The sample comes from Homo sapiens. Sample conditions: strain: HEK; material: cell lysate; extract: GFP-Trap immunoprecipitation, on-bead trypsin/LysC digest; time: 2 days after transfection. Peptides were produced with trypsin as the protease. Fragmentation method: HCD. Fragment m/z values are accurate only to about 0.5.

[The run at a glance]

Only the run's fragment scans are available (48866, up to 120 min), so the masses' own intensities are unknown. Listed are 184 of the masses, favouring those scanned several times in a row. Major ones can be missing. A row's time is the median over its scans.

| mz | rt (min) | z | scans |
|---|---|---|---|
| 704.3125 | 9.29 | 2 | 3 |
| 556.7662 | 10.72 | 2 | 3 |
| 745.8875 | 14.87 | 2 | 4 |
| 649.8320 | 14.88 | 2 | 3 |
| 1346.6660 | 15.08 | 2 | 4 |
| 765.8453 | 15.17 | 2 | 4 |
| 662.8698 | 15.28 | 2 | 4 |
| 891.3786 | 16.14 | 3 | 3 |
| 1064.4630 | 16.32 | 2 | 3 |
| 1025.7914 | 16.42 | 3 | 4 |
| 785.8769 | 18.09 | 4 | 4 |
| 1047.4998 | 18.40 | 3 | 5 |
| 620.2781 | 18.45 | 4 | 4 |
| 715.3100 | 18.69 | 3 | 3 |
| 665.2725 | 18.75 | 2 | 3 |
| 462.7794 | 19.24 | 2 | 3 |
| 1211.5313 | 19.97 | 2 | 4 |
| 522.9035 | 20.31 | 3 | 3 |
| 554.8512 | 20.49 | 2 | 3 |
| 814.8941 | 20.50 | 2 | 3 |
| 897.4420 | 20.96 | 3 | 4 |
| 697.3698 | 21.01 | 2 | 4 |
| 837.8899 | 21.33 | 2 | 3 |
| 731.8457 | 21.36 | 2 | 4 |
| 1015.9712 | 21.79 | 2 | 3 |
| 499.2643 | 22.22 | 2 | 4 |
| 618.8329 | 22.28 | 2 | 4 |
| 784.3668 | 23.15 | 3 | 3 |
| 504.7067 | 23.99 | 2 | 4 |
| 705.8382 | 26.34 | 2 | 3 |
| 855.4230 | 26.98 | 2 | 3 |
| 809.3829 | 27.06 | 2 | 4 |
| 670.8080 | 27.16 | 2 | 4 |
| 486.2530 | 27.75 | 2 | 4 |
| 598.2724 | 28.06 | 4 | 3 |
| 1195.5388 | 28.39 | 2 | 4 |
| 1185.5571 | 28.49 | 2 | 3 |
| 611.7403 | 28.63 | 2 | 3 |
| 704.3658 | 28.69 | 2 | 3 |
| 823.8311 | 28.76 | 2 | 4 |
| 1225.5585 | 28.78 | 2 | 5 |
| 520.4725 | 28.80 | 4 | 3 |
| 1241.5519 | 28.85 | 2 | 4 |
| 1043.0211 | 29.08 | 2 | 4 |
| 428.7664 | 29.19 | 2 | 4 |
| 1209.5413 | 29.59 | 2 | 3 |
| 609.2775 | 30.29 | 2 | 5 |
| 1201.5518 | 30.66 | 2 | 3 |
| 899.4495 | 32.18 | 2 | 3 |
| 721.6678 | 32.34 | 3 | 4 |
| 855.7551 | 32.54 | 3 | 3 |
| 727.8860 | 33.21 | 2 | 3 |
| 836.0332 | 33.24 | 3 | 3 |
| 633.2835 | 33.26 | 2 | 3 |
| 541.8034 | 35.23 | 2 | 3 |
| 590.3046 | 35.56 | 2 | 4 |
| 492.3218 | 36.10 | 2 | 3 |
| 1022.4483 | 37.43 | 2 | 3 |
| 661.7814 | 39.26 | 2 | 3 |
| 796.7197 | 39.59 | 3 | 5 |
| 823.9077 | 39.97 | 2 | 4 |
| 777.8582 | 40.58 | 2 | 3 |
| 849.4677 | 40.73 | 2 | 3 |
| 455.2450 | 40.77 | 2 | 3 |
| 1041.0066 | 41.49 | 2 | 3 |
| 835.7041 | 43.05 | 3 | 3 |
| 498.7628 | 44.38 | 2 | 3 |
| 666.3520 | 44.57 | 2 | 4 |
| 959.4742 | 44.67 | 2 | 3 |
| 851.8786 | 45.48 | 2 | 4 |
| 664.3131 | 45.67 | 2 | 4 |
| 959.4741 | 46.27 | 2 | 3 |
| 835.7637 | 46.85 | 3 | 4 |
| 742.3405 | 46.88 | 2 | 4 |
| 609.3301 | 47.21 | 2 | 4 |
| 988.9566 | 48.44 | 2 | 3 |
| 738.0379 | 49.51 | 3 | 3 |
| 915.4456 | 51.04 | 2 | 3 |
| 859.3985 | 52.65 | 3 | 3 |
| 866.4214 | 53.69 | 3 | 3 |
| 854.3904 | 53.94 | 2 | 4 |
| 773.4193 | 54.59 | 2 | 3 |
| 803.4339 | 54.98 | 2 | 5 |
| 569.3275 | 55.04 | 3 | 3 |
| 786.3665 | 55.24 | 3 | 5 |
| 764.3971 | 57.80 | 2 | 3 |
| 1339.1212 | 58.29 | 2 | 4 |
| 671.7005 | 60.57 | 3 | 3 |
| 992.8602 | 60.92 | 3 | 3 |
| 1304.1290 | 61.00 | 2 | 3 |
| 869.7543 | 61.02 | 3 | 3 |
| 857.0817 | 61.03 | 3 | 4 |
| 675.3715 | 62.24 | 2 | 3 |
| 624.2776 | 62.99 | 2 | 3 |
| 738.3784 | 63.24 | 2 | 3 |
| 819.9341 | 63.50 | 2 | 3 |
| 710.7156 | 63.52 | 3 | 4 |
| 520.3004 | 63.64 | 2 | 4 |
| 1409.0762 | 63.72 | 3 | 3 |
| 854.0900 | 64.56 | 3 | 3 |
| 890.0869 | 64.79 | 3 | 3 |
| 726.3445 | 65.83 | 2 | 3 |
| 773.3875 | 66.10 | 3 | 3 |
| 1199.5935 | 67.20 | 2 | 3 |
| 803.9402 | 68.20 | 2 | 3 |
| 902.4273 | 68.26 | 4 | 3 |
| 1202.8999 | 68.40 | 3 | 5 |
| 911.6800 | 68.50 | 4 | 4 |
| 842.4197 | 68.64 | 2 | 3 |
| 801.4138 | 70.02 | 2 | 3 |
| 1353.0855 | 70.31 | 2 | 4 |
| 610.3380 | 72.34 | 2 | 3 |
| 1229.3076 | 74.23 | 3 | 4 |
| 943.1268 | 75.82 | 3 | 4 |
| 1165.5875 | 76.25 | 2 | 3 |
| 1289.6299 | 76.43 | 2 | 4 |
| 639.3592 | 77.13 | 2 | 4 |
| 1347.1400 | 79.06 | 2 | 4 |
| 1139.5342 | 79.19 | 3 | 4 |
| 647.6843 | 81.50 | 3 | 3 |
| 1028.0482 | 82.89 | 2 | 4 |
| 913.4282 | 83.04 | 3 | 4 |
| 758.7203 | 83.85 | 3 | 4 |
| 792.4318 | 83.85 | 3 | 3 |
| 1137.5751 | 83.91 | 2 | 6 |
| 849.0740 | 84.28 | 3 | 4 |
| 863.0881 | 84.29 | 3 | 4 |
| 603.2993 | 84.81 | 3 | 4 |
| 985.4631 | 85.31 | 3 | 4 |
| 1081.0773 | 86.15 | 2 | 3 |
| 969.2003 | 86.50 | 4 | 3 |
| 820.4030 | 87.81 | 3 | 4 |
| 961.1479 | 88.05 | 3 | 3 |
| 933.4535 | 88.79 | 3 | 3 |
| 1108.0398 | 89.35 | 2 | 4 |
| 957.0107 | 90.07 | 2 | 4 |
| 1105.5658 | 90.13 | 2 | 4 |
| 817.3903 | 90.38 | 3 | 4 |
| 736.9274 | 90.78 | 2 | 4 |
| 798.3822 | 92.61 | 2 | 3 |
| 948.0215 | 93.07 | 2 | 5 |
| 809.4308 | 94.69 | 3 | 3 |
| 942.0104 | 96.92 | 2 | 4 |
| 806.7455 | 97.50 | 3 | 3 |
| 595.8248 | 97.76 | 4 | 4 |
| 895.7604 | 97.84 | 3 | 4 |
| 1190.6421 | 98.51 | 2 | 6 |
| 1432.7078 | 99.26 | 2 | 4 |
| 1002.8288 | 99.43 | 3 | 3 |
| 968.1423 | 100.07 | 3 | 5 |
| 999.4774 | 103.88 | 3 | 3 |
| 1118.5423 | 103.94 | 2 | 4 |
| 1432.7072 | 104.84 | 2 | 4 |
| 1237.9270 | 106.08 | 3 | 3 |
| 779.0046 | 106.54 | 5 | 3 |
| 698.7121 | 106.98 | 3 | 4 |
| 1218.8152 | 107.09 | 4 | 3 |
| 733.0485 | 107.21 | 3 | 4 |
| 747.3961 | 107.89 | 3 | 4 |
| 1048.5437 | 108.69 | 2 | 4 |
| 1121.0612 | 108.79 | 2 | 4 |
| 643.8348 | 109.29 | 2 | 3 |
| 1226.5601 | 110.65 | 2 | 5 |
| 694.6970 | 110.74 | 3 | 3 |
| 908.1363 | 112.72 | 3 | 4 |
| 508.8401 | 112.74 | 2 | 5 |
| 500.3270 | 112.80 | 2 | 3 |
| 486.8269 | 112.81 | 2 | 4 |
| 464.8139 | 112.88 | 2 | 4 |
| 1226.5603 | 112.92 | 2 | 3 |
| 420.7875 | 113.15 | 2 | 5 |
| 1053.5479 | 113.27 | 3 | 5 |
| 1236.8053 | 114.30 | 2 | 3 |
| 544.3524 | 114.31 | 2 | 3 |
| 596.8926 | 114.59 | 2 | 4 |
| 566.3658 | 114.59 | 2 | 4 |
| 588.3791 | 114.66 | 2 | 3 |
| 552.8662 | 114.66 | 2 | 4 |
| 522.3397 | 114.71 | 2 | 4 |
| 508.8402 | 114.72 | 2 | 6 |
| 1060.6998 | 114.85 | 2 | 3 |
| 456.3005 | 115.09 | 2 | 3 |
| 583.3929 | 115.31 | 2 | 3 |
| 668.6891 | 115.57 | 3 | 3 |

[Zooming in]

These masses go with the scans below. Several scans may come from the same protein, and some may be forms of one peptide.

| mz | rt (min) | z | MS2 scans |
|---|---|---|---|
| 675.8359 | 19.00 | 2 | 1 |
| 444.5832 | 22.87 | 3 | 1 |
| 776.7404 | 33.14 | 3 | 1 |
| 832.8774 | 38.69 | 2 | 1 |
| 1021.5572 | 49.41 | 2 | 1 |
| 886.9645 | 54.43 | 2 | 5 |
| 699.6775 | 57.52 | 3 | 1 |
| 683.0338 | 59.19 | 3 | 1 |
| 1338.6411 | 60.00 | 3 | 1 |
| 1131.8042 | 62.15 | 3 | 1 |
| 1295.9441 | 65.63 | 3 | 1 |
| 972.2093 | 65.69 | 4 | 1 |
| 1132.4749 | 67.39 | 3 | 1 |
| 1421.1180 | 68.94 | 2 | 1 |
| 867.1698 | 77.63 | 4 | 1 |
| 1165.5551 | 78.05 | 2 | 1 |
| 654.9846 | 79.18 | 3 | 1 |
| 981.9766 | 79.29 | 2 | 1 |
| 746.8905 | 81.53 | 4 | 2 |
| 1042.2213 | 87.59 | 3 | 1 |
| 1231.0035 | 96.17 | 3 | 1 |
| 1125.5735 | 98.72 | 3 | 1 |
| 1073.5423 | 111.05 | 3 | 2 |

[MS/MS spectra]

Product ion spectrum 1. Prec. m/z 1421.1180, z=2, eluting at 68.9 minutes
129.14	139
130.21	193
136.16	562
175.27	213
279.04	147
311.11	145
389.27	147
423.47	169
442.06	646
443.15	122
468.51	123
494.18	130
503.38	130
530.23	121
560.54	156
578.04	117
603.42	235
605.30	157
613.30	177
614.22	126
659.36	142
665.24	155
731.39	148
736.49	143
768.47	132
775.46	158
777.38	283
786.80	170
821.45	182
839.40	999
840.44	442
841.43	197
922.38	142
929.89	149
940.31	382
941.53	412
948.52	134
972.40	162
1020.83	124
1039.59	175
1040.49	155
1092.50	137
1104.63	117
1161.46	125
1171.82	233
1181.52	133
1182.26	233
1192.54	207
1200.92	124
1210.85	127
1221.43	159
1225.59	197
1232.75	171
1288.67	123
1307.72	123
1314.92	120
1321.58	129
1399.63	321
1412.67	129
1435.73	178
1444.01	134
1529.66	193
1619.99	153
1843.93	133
Possible identities:
1. YDYYYNTDSKESSWVTPESCLYK	strong
Source protein: Ras GTPase-activating-like protein IQGAP2 (IQGAP2, Q13576)
Interpreted peaks: 129.14 = y(1)-H2O, 279.04 = b(2), 423.47 = y(3), 442.06 = b(3), 443.15 = b(3) 13C, 605.30 = b(4), 613.30 = y(5), 768.47 = b(5), 821.45 = y(7)-H2O, 839.40 = y(7), 840.44 = y(7) 13C, 922.38 = y(8)-H2O, 929.89 = y(16)++, 940.31 = y(8), 1039.59 = y(9), 1225.59 = y(10), 1399.63 = y(12), 1529.66 = b(12)

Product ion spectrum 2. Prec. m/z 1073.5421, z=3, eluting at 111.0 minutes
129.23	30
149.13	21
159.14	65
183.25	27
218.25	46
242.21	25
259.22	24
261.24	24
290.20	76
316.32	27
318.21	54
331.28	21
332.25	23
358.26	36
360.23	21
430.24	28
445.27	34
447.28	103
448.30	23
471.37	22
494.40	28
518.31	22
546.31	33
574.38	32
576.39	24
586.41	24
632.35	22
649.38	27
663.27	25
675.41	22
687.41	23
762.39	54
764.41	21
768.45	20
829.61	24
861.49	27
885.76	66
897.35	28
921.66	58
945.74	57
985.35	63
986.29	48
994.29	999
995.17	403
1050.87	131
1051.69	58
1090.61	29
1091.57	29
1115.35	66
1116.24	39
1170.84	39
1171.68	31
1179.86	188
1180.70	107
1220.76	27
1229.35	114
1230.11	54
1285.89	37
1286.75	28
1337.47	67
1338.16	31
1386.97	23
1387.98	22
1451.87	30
Possible identities:
1. WMEVCLVEELPPTTELEEGLRNGVYLAK	strong
Source protein: Ras GTPase-activating-like protein IQGAP2 (IQGAP2, Q13576)
Interpreted peaks: 129.23 = y(1)-H2O, 218.25 = y(2), 290.20 = a(2), 318.21 = b(2), 331.28 = y(3), 447.28 = b(3), 448.30 = b(3) 13C, 494.40 = y(4), 546.31 = b(4), 576.39 = y(5)-NH3, 649.38 = b(5), 762.39 = b(6), 764.41 = y(7), 861.49 = b(7), 897.35 = y(16)++, 945.74 = y(17)++, 994.29 = y(18)++, 1050.87 = y(19)++, 1090.61 = y(10), 1115.35 = y(20)++, 1179.86 = y(21)++, 1229.35 = y(22)++, 1337.47 = y(24)++, 1386.97 = y(25)++

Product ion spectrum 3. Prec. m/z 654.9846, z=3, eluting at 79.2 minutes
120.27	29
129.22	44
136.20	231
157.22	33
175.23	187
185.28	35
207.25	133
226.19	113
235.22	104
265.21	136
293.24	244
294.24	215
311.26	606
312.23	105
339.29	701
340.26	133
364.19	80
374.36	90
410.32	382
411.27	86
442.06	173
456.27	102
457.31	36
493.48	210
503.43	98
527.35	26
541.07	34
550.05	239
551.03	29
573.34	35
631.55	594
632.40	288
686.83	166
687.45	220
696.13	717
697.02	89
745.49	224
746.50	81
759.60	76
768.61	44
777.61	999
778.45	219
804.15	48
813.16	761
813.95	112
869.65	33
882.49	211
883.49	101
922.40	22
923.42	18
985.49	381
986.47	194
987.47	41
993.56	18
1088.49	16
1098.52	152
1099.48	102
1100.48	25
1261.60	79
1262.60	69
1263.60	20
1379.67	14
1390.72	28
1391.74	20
Possible identities:
1. [-17.0265]-QNIAYEYLCHLEEAKR	strong
Source protein: Ras GTPase-activating-like protein IQGAP2 (IQGAP2, Q13576)
Interpreted peaks: 136.20 = imm(Y), 157.22 = y(1)-H2O, 175.23 = y(1), 226.19 = b(2), 311.26 = a(3), 339.29 = b(3), 374.36 = y(3), 410.32 = b(4), 411.27 = b(4) 13C, 442.06 = y(7)++, 493.48 = y(8)++, 503.43 = y(4), 550.05 = y(9)++, 573.34 = b(5), 631.55 = y(10)++, 696.13 = y(11)++, 745.49 = y(6), 746.50 = y(6) 13C, 768.61 = y(12)-H2O++, 777.61 = y(12)++, 804.15 = y(13)-H2O++, 813.16 = y(13)++, 869.65 = y(14)++, 882.49 = y(7), 883.49 = y(7) 13C, 985.49 = y(8), 986.47 = y(8) 13C, 1098.52 = y(9), 1099.48 = y(9) 13C, 1261.60 = y(10), 1262.60 = y(10) 13C, 1390.72 = y(11), 1391.74 = y(11) 13C

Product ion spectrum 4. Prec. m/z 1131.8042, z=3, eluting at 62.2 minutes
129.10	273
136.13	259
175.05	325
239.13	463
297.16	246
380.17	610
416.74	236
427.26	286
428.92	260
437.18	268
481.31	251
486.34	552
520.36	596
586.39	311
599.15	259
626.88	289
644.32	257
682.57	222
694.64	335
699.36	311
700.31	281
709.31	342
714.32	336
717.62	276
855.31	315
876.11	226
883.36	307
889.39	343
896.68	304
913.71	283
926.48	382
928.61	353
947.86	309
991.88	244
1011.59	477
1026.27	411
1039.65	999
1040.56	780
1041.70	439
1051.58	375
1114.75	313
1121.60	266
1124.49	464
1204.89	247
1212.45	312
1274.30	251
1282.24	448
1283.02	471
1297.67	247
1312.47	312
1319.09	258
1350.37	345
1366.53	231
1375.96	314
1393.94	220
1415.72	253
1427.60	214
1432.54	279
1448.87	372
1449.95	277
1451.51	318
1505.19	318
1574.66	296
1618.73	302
Possible identities: no peptide assigned

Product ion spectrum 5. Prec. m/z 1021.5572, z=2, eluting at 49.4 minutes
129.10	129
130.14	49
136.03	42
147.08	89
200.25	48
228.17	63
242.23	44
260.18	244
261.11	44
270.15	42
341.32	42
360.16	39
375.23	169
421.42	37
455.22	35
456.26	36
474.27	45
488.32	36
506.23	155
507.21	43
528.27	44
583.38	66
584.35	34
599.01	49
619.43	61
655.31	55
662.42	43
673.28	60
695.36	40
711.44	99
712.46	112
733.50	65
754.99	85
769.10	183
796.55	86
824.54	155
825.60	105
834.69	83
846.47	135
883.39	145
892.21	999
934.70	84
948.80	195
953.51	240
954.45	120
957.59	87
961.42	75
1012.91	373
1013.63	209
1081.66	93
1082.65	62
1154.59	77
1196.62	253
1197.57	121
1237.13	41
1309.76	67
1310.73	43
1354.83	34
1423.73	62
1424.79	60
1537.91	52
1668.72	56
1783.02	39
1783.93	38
Possible identities:
1. IRANQQLEKDLNLMDIK	very strong
Source protein: Ras GTPase-activating-like protein IQGAP2 (IQGAP2, Q13576)
Interpreted peaks: 129.10 = y(1)-H2O, 147.08 = y(1), 260.18 = y(2), 270.15 = b(2), 341.32 = b(3), 375.23 = y(3), 455.22 = b(4), 488.32 = y(4)-H2O, 506.23 = y(4), 507.21 = y(4) 13C, 583.38 = b(5), 619.43 = y(5), 711.44 = b(6), 712.46 = b(12)++, 733.50 = y(6), 769.10 = b(13)++, 796.55 = a(7), 824.54 = b(7), 825.60 = b(7) 13C, 834.69 = b(14)++, 846.47 = y(7), 892.21 = b(15)++, 948.80 = b(16)++, 953.51 = b(8), 954.45 = b(8) 13C, 961.42 = y(8), 1012.91 = precursor-H2O++, 1081.66 = b(9), 1082.65 = b(9) 13C, 1196.62 = b(10), 1197.57 = b(10) 13C, 1309.76 = b(11), 1310.73 = b(11) 13C, 1423.73 = b(12), 1424.79 = b(12) 13C, 1783.02 = b(15), 1783.93 = b(15) 13C

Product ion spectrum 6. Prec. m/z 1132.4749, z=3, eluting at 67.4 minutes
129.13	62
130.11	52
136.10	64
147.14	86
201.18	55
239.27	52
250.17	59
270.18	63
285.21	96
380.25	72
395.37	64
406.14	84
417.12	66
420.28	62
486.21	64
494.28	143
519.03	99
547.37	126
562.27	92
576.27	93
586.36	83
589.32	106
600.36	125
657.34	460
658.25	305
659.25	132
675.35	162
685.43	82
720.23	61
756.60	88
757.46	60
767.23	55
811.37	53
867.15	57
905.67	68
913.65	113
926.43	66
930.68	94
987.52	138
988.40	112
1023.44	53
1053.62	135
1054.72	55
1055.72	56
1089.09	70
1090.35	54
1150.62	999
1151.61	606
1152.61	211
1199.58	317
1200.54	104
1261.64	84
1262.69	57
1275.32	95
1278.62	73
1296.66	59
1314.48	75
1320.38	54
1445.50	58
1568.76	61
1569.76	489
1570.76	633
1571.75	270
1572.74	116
Possible identities:
1. IEHTYTGGVDSDLGEAMSDCDPDGPLMCHTTK	strong
Source protein: 116 kDa U5 small nuclear ribonucleoprotein component (EFTUD2, Q15029)
Interpreted peaks: 129.13 = y(1)-H2O, 136.10 = imm(Y), 147.14 = y(1), 380.25 = b(3), 486.21 = y(4), 494.28 = y(9)++, 589.32 = y(5), 600.36 = y(11)++, 720.23 = y(6), 987.52 = y(9), 1199.58 = y(11), 1200.54 = y(11) 13C, 1296.66 = y(12)-H2O, 1314.48 = y(12)

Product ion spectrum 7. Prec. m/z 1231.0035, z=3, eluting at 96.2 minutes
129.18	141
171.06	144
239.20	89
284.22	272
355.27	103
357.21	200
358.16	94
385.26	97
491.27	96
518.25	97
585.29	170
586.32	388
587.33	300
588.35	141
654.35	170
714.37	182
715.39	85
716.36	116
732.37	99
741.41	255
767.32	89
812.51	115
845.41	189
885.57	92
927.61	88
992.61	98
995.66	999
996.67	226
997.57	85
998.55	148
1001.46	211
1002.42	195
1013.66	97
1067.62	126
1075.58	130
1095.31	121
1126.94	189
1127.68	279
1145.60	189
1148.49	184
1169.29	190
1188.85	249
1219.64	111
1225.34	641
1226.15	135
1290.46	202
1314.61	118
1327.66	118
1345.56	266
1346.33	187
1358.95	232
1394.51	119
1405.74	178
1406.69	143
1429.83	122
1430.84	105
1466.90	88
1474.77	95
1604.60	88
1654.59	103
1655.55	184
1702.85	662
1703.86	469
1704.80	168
Possible identities:
1. VALVTFNSAAHNKPSLIRDLLDTVLPHLYNETK at M+1	weak
2. VALVTFN[Deamidated]SAAHNKPSLIRDLLDTVLPHLYNETK	very weak
3. VALVTFNSAAHN[Deamidated]KPSLIRDLLDTVLPHLYNETK	very weak
Source protein: Cullin-associated NEDD8-dissociated protein 1 (CAND1, Q86VP6)
Interpreted peaks, taking the likeliest candidate: 171.06 = b(2), 284.22 = b(3), 491.27 = y(4), 654.35 = y(5), 767.32 = y(6), 1001.46 = y(8), 1148.49 = b(31)+++, 1169.29 = y(20)++, 1188.85 = b(22)++, 1225.34 = b(12), 1226.15 = b(12) 13C, 1290.46 = y(22)++, 1314.61 = y(11), 1345.56 = b(25)++, 1358.95 = y(23)++, 1394.51 = y(24)++, 1429.83 = y(25)++ or y(12), 1654.59 = y(29)++, 1655.55 = y(14)

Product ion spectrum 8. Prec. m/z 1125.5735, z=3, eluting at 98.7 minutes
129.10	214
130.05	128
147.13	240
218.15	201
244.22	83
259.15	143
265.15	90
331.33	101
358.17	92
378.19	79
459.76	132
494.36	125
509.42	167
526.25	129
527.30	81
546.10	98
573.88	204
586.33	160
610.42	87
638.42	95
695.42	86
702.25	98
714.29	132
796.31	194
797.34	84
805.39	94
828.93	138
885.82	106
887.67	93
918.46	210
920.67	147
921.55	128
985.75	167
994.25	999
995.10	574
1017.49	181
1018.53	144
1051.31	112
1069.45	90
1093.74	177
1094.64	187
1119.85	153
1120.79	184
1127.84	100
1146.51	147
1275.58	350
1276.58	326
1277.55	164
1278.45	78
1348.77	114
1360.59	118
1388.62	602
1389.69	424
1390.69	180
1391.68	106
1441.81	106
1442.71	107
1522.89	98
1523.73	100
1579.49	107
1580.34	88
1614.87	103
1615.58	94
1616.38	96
Against scan 2, this peptide measures about 156.09 Da heavier. The peaks in common include that scan's y(2), y(3), y(4) and y(18)++. Shifted by that mass: that scan's b(4) to 702.25 (b(5) here), b(5) to 805.39 (b(6) here), b(6) to 918.46 (b(7) here), b(7) to 1017.49 (b(8) here), y(7) to 920.67 (y(8) here).
Possible identities:
1. RWMEVCLVEELPPTTELEEGLRNGVYLAK	strong
Source protein: Ras GTPase-activating-like protein IQGAP2 (IQGAP2, Q13576)
Interpreted peaks: 129.10 = a(1) or y(1)-H2O, 147.13 = y(1), 218.15 = y(2), 331.33 = y(3), 459.76 = b(7)++, 494.36 = y(4), 509.42 = b(8)++, 546.10 = y(10)++, 573.88 = b(9)++, 586.33 = b(4)-NH3, 610.42 = y(11)++, 638.42 = b(10)++, 702.25 = b(5), 796.31 = y(14)++, 805.39 = b(6), 918.46 = b(7), 920.67 = y(8), 994.25 = y(18)++, 1017.49 = b(8), 1018.53 = b(8) 13C, 1119.85 = precursor-H2O+++, 1146.51 = b(9), 1275.58 = b(10), 1276.58 = b(10) 13C, 1348.77 = y(12), 1388.62 = b(11), 1389.69 = b(11) 13C, 1522.89 = b(26)++, 1579.49 = b(27)++, 1614.87 = b(28)++

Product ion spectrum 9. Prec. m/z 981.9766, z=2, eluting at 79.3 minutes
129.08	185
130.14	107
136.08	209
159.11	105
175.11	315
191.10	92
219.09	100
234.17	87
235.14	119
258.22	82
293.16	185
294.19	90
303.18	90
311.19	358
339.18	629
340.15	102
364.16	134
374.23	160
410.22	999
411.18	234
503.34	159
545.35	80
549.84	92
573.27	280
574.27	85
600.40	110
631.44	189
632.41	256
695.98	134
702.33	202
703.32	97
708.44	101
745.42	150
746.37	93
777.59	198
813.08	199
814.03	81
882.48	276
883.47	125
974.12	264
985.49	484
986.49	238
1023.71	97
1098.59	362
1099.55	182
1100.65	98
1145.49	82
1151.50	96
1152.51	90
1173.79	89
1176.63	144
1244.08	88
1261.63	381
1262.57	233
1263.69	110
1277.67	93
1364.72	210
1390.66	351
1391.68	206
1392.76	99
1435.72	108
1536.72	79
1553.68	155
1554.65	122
The same neutral mass as scan 3, in a different charge state and at about the same time. The peaks in common include that scan's y(9), y(9)++, y(10), y(10)++, y(11), y(11)++, y(12)++ and y(13)++.
Possible identities:
1. [-17.0265]-QNIAYEYLCHLEEAKR	strong
Source protein: Ras GTPase-activating-like protein IQGAP2 (IQGAP2, Q13576)
Interpreted peaks: 136.08 = imm(Y), 175.11 = y(1), 303.18 = y(2), 311.19 = a(3), 339.18 = b(3), 374.23 = y(3), 410.22 = b(4), 411.18 = b(4) 13C, 503.34 = y(4), 545.35 = a(5), 549.84 = y(9)++, 573.27 = b(5), 574.27 = b(5) 13C, 631.44 = y(10)++, 632.41 = y(5), 695.98 = y(11)++, 702.33 = b(6), 703.32 = b(6) 13C, 745.42 = y(6), 746.37 = y(6) 13C, 777.59 = y(12)++, 813.08 = y(13)++, 882.48 = y(7), 883.47 = y(7) 13C, 985.49 = y(8), 986.49 = y(8) 13C, 1098.59 = y(9), 1099.55 = y(9) 13C, 1261.63 = y(10), 1262.57 = y(10) 13C, 1390.66 = y(11), 1391.68 = y(11) 13C, 1536.72 = y(12)-NH3, 1553.68 = y(12), 1554.65 = y(12) 13C

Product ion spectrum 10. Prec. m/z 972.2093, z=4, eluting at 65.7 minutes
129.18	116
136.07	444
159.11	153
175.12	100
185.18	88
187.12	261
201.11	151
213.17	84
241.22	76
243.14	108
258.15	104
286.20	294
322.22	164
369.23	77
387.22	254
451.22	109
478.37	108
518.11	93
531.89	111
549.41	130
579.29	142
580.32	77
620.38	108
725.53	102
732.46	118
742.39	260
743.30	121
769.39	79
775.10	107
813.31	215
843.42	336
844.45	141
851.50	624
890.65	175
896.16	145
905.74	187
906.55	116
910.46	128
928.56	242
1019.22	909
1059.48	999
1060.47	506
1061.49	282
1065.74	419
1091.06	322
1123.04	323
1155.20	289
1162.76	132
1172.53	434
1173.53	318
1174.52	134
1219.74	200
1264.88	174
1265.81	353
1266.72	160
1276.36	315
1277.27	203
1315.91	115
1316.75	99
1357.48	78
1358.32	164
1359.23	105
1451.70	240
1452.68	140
Possible identities:
1. VLQHAASNKLFEGENEHLSSMNNYLSETYQEFR	very strong
Source protein: Ras GTPase-activating-like protein IQGAP2 (IQGAP2, Q13576)
Interpreted peaks: 136.07 = imm(Y), 175.12 = y(1), 185.18 = a(2), 213.17 = b(2), 322.22 = y(2), 451.22 = y(3), 478.37 = b(4), 531.89 = b(10)++, 549.41 = b(5), 579.29 = y(4), 620.38 = b(6), 742.39 = y(5), 743.30 = y(5) 13C, 813.31 = b(22)+++, 843.42 = y(6), 844.45 = y(6) 13C, 851.50 = b(23)+++, 905.74 = b(24)+++, 1059.48 = y(8), 1060.47 = y(8) 13C, 1172.53 = y(9), 1173.53 = y(9) 13C, 1265.81 = y(21)-H2O++, 1276.36 = b(23)++, 1357.48 = b(24)++

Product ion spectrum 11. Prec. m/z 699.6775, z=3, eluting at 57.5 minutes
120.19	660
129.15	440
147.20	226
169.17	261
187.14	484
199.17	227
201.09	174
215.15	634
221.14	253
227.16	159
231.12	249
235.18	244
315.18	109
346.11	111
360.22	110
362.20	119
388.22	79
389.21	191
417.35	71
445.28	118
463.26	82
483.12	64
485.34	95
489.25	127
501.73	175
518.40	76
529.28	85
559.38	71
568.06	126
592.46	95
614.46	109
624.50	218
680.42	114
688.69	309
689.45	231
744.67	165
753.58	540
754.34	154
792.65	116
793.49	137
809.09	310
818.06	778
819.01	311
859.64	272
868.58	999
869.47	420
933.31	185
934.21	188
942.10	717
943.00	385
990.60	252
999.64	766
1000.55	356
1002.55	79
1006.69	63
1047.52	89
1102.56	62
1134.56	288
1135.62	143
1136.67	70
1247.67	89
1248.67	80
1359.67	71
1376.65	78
Possible identities:
1. VDFTEEEISNMRKELEK	very strong
Source protein: Ras GTPase-activating-like protein IQGAP2 (IQGAP2, Q13576)
Interpreted peaks: 120.19 = imm(F), 129.15 = y(1)-H2O, 147.20 = y(1), 187.14 = a(2), 215.15 = b(2), 362.20 = b(3), 389.21 = y(3), 445.28 = b(4)-H2O, 463.26 = b(4), 518.40 = y(4), 568.06 = y(9)++, 592.46 = b(5), 624.50 = y(10)++, 688.69 = y(11)++, 753.58 = y(12)++, 809.09 = y(13)-H2O++, 818.06 = y(13)++, 859.64 = y(14)-H2O++, 868.58 = y(14)++, 933.31 = y(7) or y(15)-H2O++, 942.10 = y(15)++, 990.60 = y(16)-H2O++, 999.64 = y(16)++, 1047.52 = y(8), 1134.56 = y(9), 1135.62 = y(9) 13C, 1247.67 = y(10), 1248.67 = y(10) 13C, 1359.67 = y(11)-NH3, 1376.65 = y(11)

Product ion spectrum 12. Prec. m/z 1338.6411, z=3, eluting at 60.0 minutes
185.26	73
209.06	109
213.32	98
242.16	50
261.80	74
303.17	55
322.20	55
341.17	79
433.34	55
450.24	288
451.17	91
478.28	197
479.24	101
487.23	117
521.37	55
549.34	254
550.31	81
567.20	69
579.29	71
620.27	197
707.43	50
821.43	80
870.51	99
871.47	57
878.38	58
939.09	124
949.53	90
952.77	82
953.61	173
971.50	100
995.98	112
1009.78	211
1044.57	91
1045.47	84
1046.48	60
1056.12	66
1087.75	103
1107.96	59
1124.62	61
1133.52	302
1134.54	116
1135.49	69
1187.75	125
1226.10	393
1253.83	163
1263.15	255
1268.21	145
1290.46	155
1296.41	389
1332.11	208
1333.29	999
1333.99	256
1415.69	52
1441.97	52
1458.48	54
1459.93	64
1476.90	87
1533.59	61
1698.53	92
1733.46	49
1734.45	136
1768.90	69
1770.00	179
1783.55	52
Compared with scan 10, the neutral mass is about 128.09 Da heavier. Shared peaks include that scan's b(4), b(5) and b(6). Shifted by that mass: that scan's b(2) to 341.17 (b(3) here), y(1) to 303.17 (y(2) here), y(2) to 450.24 (y(3) here), y(3) to 579.29 (y(4) here), y(5) to 870.51 (y(6) here).
Possible identities:
1. VLQHAASNKLFEGENEHLSSMNNYLSETYQEFRK	very strong
Source protein: Ras GTPase-activating-like protein IQGAP2 (IQGAP2, Q13576)
Interpreted peaks: 185.26 = a(2), 303.17 = y(2), 341.17 = b(3), 433.34 = y(3)-NH3, 450.24 = y(3), 451.17 = y(3) 13C, 478.28 = b(4), 521.37 = a(5), 549.34 = b(5), 550.31 = b(5) 13C, 579.29 = y(4), 620.27 = b(6), 821.43 = b(8), 870.51 = y(6), 871.47 = y(6) 13C, 949.53 = b(9), 952.77 = b(17)++, 971.50 = y(7), 1009.78 = b(18)++, 1087.75 = b(20)-H2O++, 1187.75 = y(9), 1268.21 = y(32)+++, 1476.90 = y(24)++, 1733.46 = y(29)++, 1768.90 = y(30)++

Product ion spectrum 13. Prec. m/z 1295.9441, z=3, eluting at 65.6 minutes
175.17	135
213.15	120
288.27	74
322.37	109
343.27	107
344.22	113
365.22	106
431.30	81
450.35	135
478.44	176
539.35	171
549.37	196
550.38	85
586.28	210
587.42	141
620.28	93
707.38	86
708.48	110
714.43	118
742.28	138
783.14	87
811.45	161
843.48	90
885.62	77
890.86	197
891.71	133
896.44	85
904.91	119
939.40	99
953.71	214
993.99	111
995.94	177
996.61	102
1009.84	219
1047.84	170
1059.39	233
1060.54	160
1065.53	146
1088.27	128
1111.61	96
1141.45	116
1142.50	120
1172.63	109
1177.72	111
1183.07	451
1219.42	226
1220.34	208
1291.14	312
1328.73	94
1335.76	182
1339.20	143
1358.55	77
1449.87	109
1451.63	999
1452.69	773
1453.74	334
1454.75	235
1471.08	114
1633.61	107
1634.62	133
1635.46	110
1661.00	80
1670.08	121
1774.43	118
Same neutral mass as scan 10, at another charge and at about the same time. Recurring here: that scan's b(5), b(6), y(1), y(2), y(5), y(6), y(8) and y(9).
Possible identities:
1. VLQHAASNKLFEGENEHLSSMNNYLSETYQEFR	very strong
Source protein: Ras GTPase-activating-like protein IQGAP2 (IQGAP2, Q13576)
Interpreted peaks: 175.17 = y(1), 213.15 = b(2), 322.37 = y(2), 450.35 = a(4), 478.44 = b(4), 549.37 = b(5), 550.38 = b(5) 13C, 620.28 = b(6), 707.38 = b(7), 742.28 = y(5), 843.48 = y(6), 1009.84 = b(18)++, 1059.39 = y(8), 1060.54 = y(8) 13C, 1172.63 = y(9), 1219.42 = b(22)++, 1335.76 = y(10), 1339.20 = y(22)++, 1449.87 = y(11)

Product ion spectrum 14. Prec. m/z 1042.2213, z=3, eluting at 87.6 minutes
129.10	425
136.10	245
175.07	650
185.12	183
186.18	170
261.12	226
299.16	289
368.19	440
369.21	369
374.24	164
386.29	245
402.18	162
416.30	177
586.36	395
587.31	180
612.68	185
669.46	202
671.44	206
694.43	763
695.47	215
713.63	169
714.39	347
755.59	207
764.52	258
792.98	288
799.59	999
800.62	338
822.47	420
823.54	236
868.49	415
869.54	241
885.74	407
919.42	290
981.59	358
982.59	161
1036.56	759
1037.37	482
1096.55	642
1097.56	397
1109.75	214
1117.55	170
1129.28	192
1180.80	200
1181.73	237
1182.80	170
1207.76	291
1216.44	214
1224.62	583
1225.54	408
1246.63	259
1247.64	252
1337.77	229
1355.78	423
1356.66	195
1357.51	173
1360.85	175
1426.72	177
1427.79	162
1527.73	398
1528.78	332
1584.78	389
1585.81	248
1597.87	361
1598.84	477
Possible identities:
1. VIRPLDQPSSFDATPYIKDLFTCTIKR	strong
Source protein: Cullin-associated NEDD8-dissociated protein 1 (CAND1, Q86VP6)
Interpreted peaks: 136.10 = imm(Y), 175.07 = y(1), 185.12 = a(2) or b(3)++, 416.30 = y(3), 669.46 = y(11)++ or b(12)-H2O++, 694.43 = b(6), 695.47 = b(6) 13C, 755.59 = b(14)-H2O++, 764.52 = b(14)++, 799.59 = y(13)++, 822.47 = b(7), 823.54 = b(7) 13C, 868.49 = y(7), 869.54 = y(7) 13C, 885.74 = y(15)++, 919.42 = b(8) or y(24)+++, 981.59 = y(8), 982.59 = y(8) 13C, 1036.56 = precursor-H2O+++, 1096.55 = y(9), 1097.56 = y(9) 13C, 1129.28 = b(20)++, 1216.44 = y(21)++, 1224.62 = y(10), 1225.54 = y(10) 13C, 1337.77 = y(11), 1426.72 = b(13), 1427.79 = b(13) 13C, 1527.73 = b(14), 1528.78 = b(14) 13C, 1597.87 = y(13)

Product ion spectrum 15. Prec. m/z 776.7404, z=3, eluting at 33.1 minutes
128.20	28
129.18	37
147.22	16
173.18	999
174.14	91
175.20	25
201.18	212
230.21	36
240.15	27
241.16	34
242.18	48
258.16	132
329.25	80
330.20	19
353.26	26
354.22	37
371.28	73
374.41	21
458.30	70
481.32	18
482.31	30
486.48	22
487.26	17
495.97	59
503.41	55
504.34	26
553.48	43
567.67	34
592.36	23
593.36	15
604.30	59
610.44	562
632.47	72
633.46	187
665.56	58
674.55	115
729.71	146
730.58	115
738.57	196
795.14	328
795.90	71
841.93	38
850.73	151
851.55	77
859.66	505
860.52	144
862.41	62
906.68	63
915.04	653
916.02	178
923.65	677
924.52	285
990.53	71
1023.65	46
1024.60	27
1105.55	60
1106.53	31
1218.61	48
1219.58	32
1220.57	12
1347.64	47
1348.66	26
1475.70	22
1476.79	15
Possible identities:
1. GPKVDINAPDVDVRGPDWHLK	moderate
2. GPKVDIDVPDVNVQGPDWHLK	very weak
More than one sequence is compatible with the scan.
Source protein: Neuroblast differentiation-associated protein AHNAK (AHNAK, Q09666), if the peptide is right
Interpreted peaks, taking the likeliest candidate: 129.18 = y(1)-H2O, 147.22 = y(1), 242.18 = y(2)-H2O, 592.36 = b(6)-H2O, 610.44 = b(6), 859.66 = y(15)++, 1023.65 = y(18)++

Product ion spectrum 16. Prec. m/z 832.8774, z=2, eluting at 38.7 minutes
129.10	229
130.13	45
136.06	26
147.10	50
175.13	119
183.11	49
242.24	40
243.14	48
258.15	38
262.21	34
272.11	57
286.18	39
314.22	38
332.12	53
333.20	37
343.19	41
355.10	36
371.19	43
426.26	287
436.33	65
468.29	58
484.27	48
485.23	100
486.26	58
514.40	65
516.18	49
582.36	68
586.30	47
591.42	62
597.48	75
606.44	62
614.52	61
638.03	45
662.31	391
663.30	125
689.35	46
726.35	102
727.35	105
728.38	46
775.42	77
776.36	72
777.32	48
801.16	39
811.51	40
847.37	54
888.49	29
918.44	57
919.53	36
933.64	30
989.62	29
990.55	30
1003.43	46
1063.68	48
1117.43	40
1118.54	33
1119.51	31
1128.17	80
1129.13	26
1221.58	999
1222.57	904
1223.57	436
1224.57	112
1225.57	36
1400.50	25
Possible identities:
1. SSTSNANDIIPECADK	strong
Source protein: Ras GTPase-activating-like protein IQGAP2 (IQGAP2, Q13576)
Interpreted peaks: 129.10 = y(1)-H2O, 175.13 = b(2), 258.15 = b(3)-H2O, 262.21 = y(2), 333.20 = y(3), 662.31 = y(6) or b(7), 775.42 = y(7), 777.32 = b(8), 888.49 = y(8)

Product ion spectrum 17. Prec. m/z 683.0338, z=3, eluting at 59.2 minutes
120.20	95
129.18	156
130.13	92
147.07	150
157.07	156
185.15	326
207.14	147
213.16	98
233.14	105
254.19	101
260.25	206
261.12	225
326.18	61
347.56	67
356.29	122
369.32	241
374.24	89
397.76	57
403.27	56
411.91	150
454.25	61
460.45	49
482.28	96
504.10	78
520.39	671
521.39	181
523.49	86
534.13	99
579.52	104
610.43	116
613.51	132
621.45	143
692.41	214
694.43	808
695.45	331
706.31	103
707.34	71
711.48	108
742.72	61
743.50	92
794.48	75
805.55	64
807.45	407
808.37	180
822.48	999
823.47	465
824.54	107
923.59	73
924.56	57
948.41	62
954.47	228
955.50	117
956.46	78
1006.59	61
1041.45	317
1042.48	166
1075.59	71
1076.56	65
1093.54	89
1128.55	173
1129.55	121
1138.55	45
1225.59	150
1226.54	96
Compared with scan 14, the neutral mass is about 1077.56 Da lighter. Shared peaks include scan 14's b(6) and b(7). Shifted by that mass: scan 14's y(10) to 147.07 (y(1) here), y(11) to 260.25 (y(2) here), y(13) to 520.39 (y(4) here).
Possible identities:
1. VIRPLDQPSSFDATPYIK	very strong
Source protein: Cullin-associated NEDD8-dissociated protein 1 (CAND1, Q86VP6)
Interpreted peaks: 120.20 = imm(F), 129.18 = y(1)-H2O, 147.07 = y(1), 185.15 = a(2), 213.16 = b(2), 260.25 = y(2), 369.32 = b(3), 411.91 = b(7)++, 460.45 = b(8)++, 504.10 = b(9)++, 520.39 = y(4), 579.52 = b(5), 613.51 = y(11)++, 621.45 = y(5), 692.41 = y(6), 694.43 = b(6), 695.45 = b(6) 13C, 794.48 = a(7), 805.55 = b(7)-NH3, 807.45 = y(7), 808.37 = y(7) 13C, 822.48 = b(7), 823.47 = b(7) 13C, 954.47 = y(8), 955.50 = y(8) 13C, 1006.59 = b(9), 1041.45 = y(9), 1042.48 = y(9) 13C, 1075.59 = b(10)-H2O, 1093.54 = b(10), 1128.55 = y(10), 1129.55 = y(10) 13C, 1225.59 = y(11), 1226.54 = y(11) 13C

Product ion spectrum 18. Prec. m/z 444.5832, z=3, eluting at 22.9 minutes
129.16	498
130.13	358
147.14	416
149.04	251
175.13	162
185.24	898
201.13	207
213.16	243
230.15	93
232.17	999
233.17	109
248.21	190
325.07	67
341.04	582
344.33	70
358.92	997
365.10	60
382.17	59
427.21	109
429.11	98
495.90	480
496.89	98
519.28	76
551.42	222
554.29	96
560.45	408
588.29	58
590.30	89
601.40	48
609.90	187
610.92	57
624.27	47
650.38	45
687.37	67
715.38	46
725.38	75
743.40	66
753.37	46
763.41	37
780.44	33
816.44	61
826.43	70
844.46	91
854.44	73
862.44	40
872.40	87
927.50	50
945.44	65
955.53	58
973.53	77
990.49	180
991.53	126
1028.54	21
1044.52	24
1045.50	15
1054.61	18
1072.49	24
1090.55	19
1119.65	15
Possible identities:
1. LVEPLRATCTTK	strong
Source protein: Cullin-associated NEDD8-dissociated protein 1 (CAND1, Q86VP6)
Interpreted peaks: 129.16 = y(1)-H2O, 147.14 = y(1), 175.13 = y(3)++, 185.24 = a(2), 213.16 = b(2), 230.15 = y(2)-H2O, 248.21 = y(2), 495.90 = y(9)++, 551.42 = y(10)-H2O++, 560.45 = y(10)++, 609.90 = y(11)++, 624.27 = y(6), 763.41 = y(7)-NH3, 780.44 = y(7), 862.44 = b(8)-H2O, 973.53 = y(9)-NH3, 990.49 = y(9), 991.53 = y(9) 13C, 1119.65 = y(10)

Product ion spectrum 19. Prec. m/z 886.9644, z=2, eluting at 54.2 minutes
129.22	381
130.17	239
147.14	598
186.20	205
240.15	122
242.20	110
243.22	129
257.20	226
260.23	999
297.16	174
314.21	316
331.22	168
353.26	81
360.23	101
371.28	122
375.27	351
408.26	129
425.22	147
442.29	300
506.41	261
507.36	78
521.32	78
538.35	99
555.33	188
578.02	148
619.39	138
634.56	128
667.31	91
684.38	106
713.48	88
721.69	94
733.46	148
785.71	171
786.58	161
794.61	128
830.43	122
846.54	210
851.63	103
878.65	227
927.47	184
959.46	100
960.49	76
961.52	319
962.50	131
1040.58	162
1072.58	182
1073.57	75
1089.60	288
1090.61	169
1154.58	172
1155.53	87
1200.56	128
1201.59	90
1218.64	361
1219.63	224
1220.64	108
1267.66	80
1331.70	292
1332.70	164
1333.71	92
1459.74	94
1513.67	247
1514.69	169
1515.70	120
Relative to scan 5, the neutral mass is about 269.19 Da lighter. Recurring here: scan 5's y(1), y(2), y(3), y(4), y(5), y(6), y(7) and y(8). Moved by the same mass: that scan's b(4) to 186.20 (b(2) here), b(5) to 314.21 (b(3) here), b(6) to 442.29 (b(4) here), b(7) to 555.33 (b(5) here), b(8) to 684.38 (b(6) here).
Possible identities:
1. ANQQLEKDLNLMDIK	very strong
Source protein: Ras GTPase-activating-like protein IQGAP2 (IQGAP2, Q13576)
Interpreted peaks: 129.22 = y(1)-H2O, 147.14 = y(1), 186.20 = b(2), 242.20 = y(2)-H2O, 243.22 = y(2)-NH3, 260.23 = y(2), 297.16 = b(3)-NH3, 314.21 = b(3), 375.27 = y(3), 425.22 = b(4)-NH3, 442.29 = b(4), 506.41 = y(4), 507.36 = y(4) 13C, 538.35 = b(5)-NH3, 555.33 = b(5), 578.02 = b(10)++, 619.39 = y(5), 634.56 = b(11)++, 667.31 = b(6)-NH3, 684.38 = b(6), 733.46 = y(6), 794.61 = y(13)++, 846.54 = y(7), 851.63 = y(14)++, 927.47 = b(8), 961.52 = y(8), 962.50 = y(8) 13C, 1040.58 = b(9), 1072.58 = y(9)-NH3, 1073.57 = y(9)-NH3 13C, 1089.60 = y(9), 1090.61 = y(9) 13C, 1154.58 = b(10), 1155.53 = b(10) 13C, 1218.64 = y(10), 1219.63 = y(10) 13C, 1267.66 = b(11), 1331.70 = y(11), 1332.70 = y(11) 13C, 1459.74 = y(12), 1513.67 = b(13), 1514.69 = b(13) 13C

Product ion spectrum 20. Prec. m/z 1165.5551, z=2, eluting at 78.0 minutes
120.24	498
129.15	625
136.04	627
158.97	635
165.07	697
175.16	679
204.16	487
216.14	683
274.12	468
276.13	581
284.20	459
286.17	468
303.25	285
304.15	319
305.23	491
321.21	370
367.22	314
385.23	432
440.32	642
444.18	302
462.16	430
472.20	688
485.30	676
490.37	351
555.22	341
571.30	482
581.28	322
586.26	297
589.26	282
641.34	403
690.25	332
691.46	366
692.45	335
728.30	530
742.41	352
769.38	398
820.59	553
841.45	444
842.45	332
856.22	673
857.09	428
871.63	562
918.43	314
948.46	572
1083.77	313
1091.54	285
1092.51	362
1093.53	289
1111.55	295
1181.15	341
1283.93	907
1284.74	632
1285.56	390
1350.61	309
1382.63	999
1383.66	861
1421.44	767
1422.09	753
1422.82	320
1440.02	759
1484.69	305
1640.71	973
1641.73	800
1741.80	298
Possible identities:
1. ESSWVTPESCLYKESWLTGK	strong
Source protein: Ras GTPase-activating-like protein IQGAP2 (IQGAP2, Q13576)
Interpreted peaks: 129.15 = y(1)-H2O, 136.04 = imm(Y), 158.97 = imm(W), 204.16 = y(2), 276.13 = a(3), 286.17 = b(3)-H2O, 304.15 = b(3), 305.23 = y(3), 472.20 = b(4)-H2O, 490.37 = b(4), 571.30 = b(5)-H2O, 586.26 = y(5)-H2O, 589.26 = b(5), 690.25 = b(6), 691.46 = y(6), 769.38 = b(7)-H2O, 820.59 = y(7) or b(14)++, 871.63 = y(15)++, 948.46 = y(8), 1111.55 = y(9), 1382.63 = b(12), 1383.66 = b(12) 13C, 1640.71 = y(14), 1641.73 = y(14) 13C, 1741.80 = y(15)

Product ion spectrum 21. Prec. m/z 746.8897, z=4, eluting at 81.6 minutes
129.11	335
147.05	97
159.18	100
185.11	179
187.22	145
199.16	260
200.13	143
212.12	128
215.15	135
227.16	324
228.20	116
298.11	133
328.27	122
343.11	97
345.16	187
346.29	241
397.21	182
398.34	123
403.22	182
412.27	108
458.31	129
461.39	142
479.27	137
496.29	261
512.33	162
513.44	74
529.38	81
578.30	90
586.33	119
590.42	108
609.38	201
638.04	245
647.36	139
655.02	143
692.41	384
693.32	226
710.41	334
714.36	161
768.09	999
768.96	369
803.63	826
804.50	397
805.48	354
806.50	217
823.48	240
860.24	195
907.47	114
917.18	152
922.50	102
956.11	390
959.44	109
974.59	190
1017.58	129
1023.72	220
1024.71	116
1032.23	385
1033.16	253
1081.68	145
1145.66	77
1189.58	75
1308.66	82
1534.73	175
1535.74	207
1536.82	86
Possible identities:
1. NPNAVLTLVDDNLAPEYQKELWDAKK	very strong
Source protein: Ras GTPase-activating-like protein IQGAP2 (IQGAP2, Q13576)
Interpreted peaks: 129.11 = y(1)-H2O, 147.05 = y(1), 159.18 = imm(W), 199.16 = b(4)++, 212.12 = b(2), 298.11 = a(3), 328.27 = y(3)-H2O, 346.29 = y(3), 397.21 = b(4), 412.27 = b(8)++, 461.39 = y(4), 479.27 = b(5)-NH3, 496.29 = b(5), 609.38 = b(6), 647.36 = y(5), 655.02 = y(10)++, 692.41 = b(7)-H2O, 693.32 = b(7)-H2O 13C, 710.41 = b(7), 768.09 = y(12)++, 803.63 = y(13)++, 823.48 = b(8), 860.24 = y(14)++, 917.18 = y(15)++, 922.50 = b(9), 974.59 = y(16)++, 1017.58 = y(8), 1032.23 = y(17)++, 1081.68 = y(18)++, 1145.66 = y(9), 1308.66 = y(10), 1534.73 = y(12), 1535.74 = y(12) 13C

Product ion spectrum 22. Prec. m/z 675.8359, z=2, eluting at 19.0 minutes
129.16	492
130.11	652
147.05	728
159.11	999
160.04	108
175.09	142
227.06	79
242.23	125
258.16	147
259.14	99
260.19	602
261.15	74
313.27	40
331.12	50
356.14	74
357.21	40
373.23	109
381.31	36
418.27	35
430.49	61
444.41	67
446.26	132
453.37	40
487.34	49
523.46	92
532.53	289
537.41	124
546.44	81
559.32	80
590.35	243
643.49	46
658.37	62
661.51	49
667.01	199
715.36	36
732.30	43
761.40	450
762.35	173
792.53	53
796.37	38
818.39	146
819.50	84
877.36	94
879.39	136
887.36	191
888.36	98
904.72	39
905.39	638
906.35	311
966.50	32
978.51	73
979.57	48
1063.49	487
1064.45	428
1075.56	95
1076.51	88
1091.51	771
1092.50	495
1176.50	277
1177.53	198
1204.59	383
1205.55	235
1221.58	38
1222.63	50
Possible identities:
1. SERVSSDGSWLK	very strong
Source protein: Ras GTPase-activating-like protein IQGAP2 (IQGAP2, Q13576)
Interpreted peaks: 129.16 = y(1)-H2O, 130.11 = y(1)-NH3, 147.05 = y(1), 159.11 = imm(W), 242.23 = y(2)-H2O, 260.19 = y(2), 356.14 = b(3)-NH3, 373.23 = b(3), 381.31 = b(7)++, 446.26 = y(3), 453.37 = b(9)++, 546.44 = b(10)++, 559.32 = b(5), 590.35 = y(5), 667.01 = precursor-H2O++, 761.40 = b(7), 762.35 = b(7) 13C, 792.53 = y(7), 818.39 = b(8), 819.50 = b(8) 13C, 879.39 = y(8), 887.36 = b(9)-H2O, 905.39 = b(9), 906.35 = b(9) 13C, 978.51 = y(9), 979.57 = y(9) 13C, 1091.51 = b(10), 1092.50 = b(10) 13C, 1204.59 = b(11), 1205.55 = b(11) 13C

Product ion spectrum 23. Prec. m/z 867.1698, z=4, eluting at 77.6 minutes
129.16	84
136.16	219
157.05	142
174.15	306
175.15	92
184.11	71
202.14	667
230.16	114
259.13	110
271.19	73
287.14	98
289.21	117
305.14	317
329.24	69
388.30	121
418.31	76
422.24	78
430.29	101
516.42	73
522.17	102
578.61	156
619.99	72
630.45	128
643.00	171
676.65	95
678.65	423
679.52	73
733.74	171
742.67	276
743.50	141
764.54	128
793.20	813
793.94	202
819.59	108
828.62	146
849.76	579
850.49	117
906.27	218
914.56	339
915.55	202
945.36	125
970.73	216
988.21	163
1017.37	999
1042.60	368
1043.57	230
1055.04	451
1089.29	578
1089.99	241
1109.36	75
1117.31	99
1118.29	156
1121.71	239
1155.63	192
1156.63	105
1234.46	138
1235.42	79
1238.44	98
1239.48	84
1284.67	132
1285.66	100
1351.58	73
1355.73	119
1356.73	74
Possible identities:
1. NSCISEEERDAYEELLTQAEIQGNINKVNR	strong
Source protein: Ras GTPase-activating-like protein IQGAP2 (IQGAP2, Q13576)
Interpreted peaks: 136.16 = imm(Y), 157.05 = y(1)-H2O, 174.15 = a(2), 175.15 = y(1), 184.11 = b(2)-H2O, 202.14 = b(2), 271.19 = y(2)-H2O, 287.14 = b(3)-H2O, 289.21 = y(2), 305.14 = b(3), 388.30 = y(3), 418.31 = b(4), 516.42 = y(4), 578.61 = y(10)++, 630.45 = y(5), 643.00 = y(11)++, 678.65 = y(12)++, 742.67 = y(13)++, 743.50 = y(6), 793.20 = y(14)++, 828.62 = b(14)++, 849.76 = y(15)++, 906.27 = y(16)++, 914.56 = y(8), 915.55 = y(8) 13C, 970.73 = y(17)++, 988.21 = y(25)+++, 1042.60 = y(9), 1043.57 = y(9) 13C, 1089.29 = y(28)+++, 1118.29 = y(29)+++, 1155.63 = y(10), 1156.63 = y(10) 13C, 1234.46 = b(11), 1235.42 = b(11) 13C, 1284.67 = y(11), 1285.66 = y(11) 13C, 1355.73 = y(12), 1356.73 = y(12) 13C

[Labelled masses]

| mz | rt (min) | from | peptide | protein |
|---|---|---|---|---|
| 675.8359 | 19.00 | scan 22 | SERVSSDGSWLK | IQGAP2 |
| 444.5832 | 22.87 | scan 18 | LVEPLRATCTTK | CAND1 |
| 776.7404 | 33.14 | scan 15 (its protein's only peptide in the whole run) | GPKVDINAPDVDVRGPDWHLK (uncertain) | AHNAK, if the peptide is right (rests on one peptide) |
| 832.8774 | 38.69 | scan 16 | SSTSNANDIIPECADK | IQGAP2 |
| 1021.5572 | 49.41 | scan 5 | IRANQQLEKDLNLMDIK | IQGAP2 |
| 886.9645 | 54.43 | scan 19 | ANQQLEKDLNLMDIK | IQGAP2 |
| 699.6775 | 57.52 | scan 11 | VDFTEEEISNMRKELEK | IQGAP2 |
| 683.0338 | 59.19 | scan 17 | VIRPLDQPSSFDATPYIK | CAND1 |
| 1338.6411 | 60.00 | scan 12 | VLQHAASNKLFEGENEHLSSMNNYLSETYQEFRK | IQGAP2 |
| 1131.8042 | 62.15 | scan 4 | unknown | - |
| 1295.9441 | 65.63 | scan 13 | VLQHAASNKLFEGENEHLSSMNNYLSETYQEFR | IQGAP2 |
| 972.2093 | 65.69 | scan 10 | VLQHAASNKLFEGENEHLSSMNNYLSETYQEFR | IQGAP2 |
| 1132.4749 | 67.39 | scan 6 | IEHTYTGGVDSDLGEAMSDCDPDGPLMCHTTK | EFTUD2 |
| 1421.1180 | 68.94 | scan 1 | YDYYYNTDSKESSWVTPESCLYK | IQGAP2 |
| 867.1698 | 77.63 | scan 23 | NSCISEEERDAYEELLTQAEIQGNINKVNR | IQGAP2 |
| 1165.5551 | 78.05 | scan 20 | ESSWVTPESCLYKESWLTGK | IQGAP2 |
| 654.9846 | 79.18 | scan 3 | [-17.0265]-QNIAYEYLCHLEEAKR | IQGAP2 |
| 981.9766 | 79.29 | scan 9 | [-17.0265]-QNIAYEYLCHLEEAKR | IQGAP2 |
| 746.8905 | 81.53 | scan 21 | NPNAVLTLVDDNLAPEYQKELWDAKK | IQGAP2 |
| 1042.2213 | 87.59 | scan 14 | VIRPLDQPSSFDATPYIKDLFTCTIKR | CAND1 |
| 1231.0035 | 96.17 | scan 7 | VALVTFNSAAHNKPSLIRDLLDTVLPHLYNETK at M+1 (modification uncertain) | CAND1 |
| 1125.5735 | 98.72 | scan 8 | RWMEVCLVEELPPTTELEEGLRNGVYLAK | IQGAP2 |
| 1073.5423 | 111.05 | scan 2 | WMEVCLVEELPPTTELEEGLRNGVYLAK | IQGAP2 |

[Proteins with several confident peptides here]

- Scans 1, 2, 3, 5, 8, 9, 10, 11, 12, 13, 16, 19, 20, 21, 22 and 23: 14 peptides of Ras GTPase-activating-like protein IQGAP2 (IQGAP2, Q13576). These scans cover residues 34-77, 172-188, 239-264, 274-303, 563-578, 591-602, 609-638, 815-831 and 1144-1177 of its 1575 residues.
- Scans 7, 14, 17 and 18: 4 peptides of Cullin-associated NEDD8-dissociated protein 1 (CAND1, Q86VP6). These scans cover residues 549-575, 1025-1057 and 1145-1156 of its 1230 residues.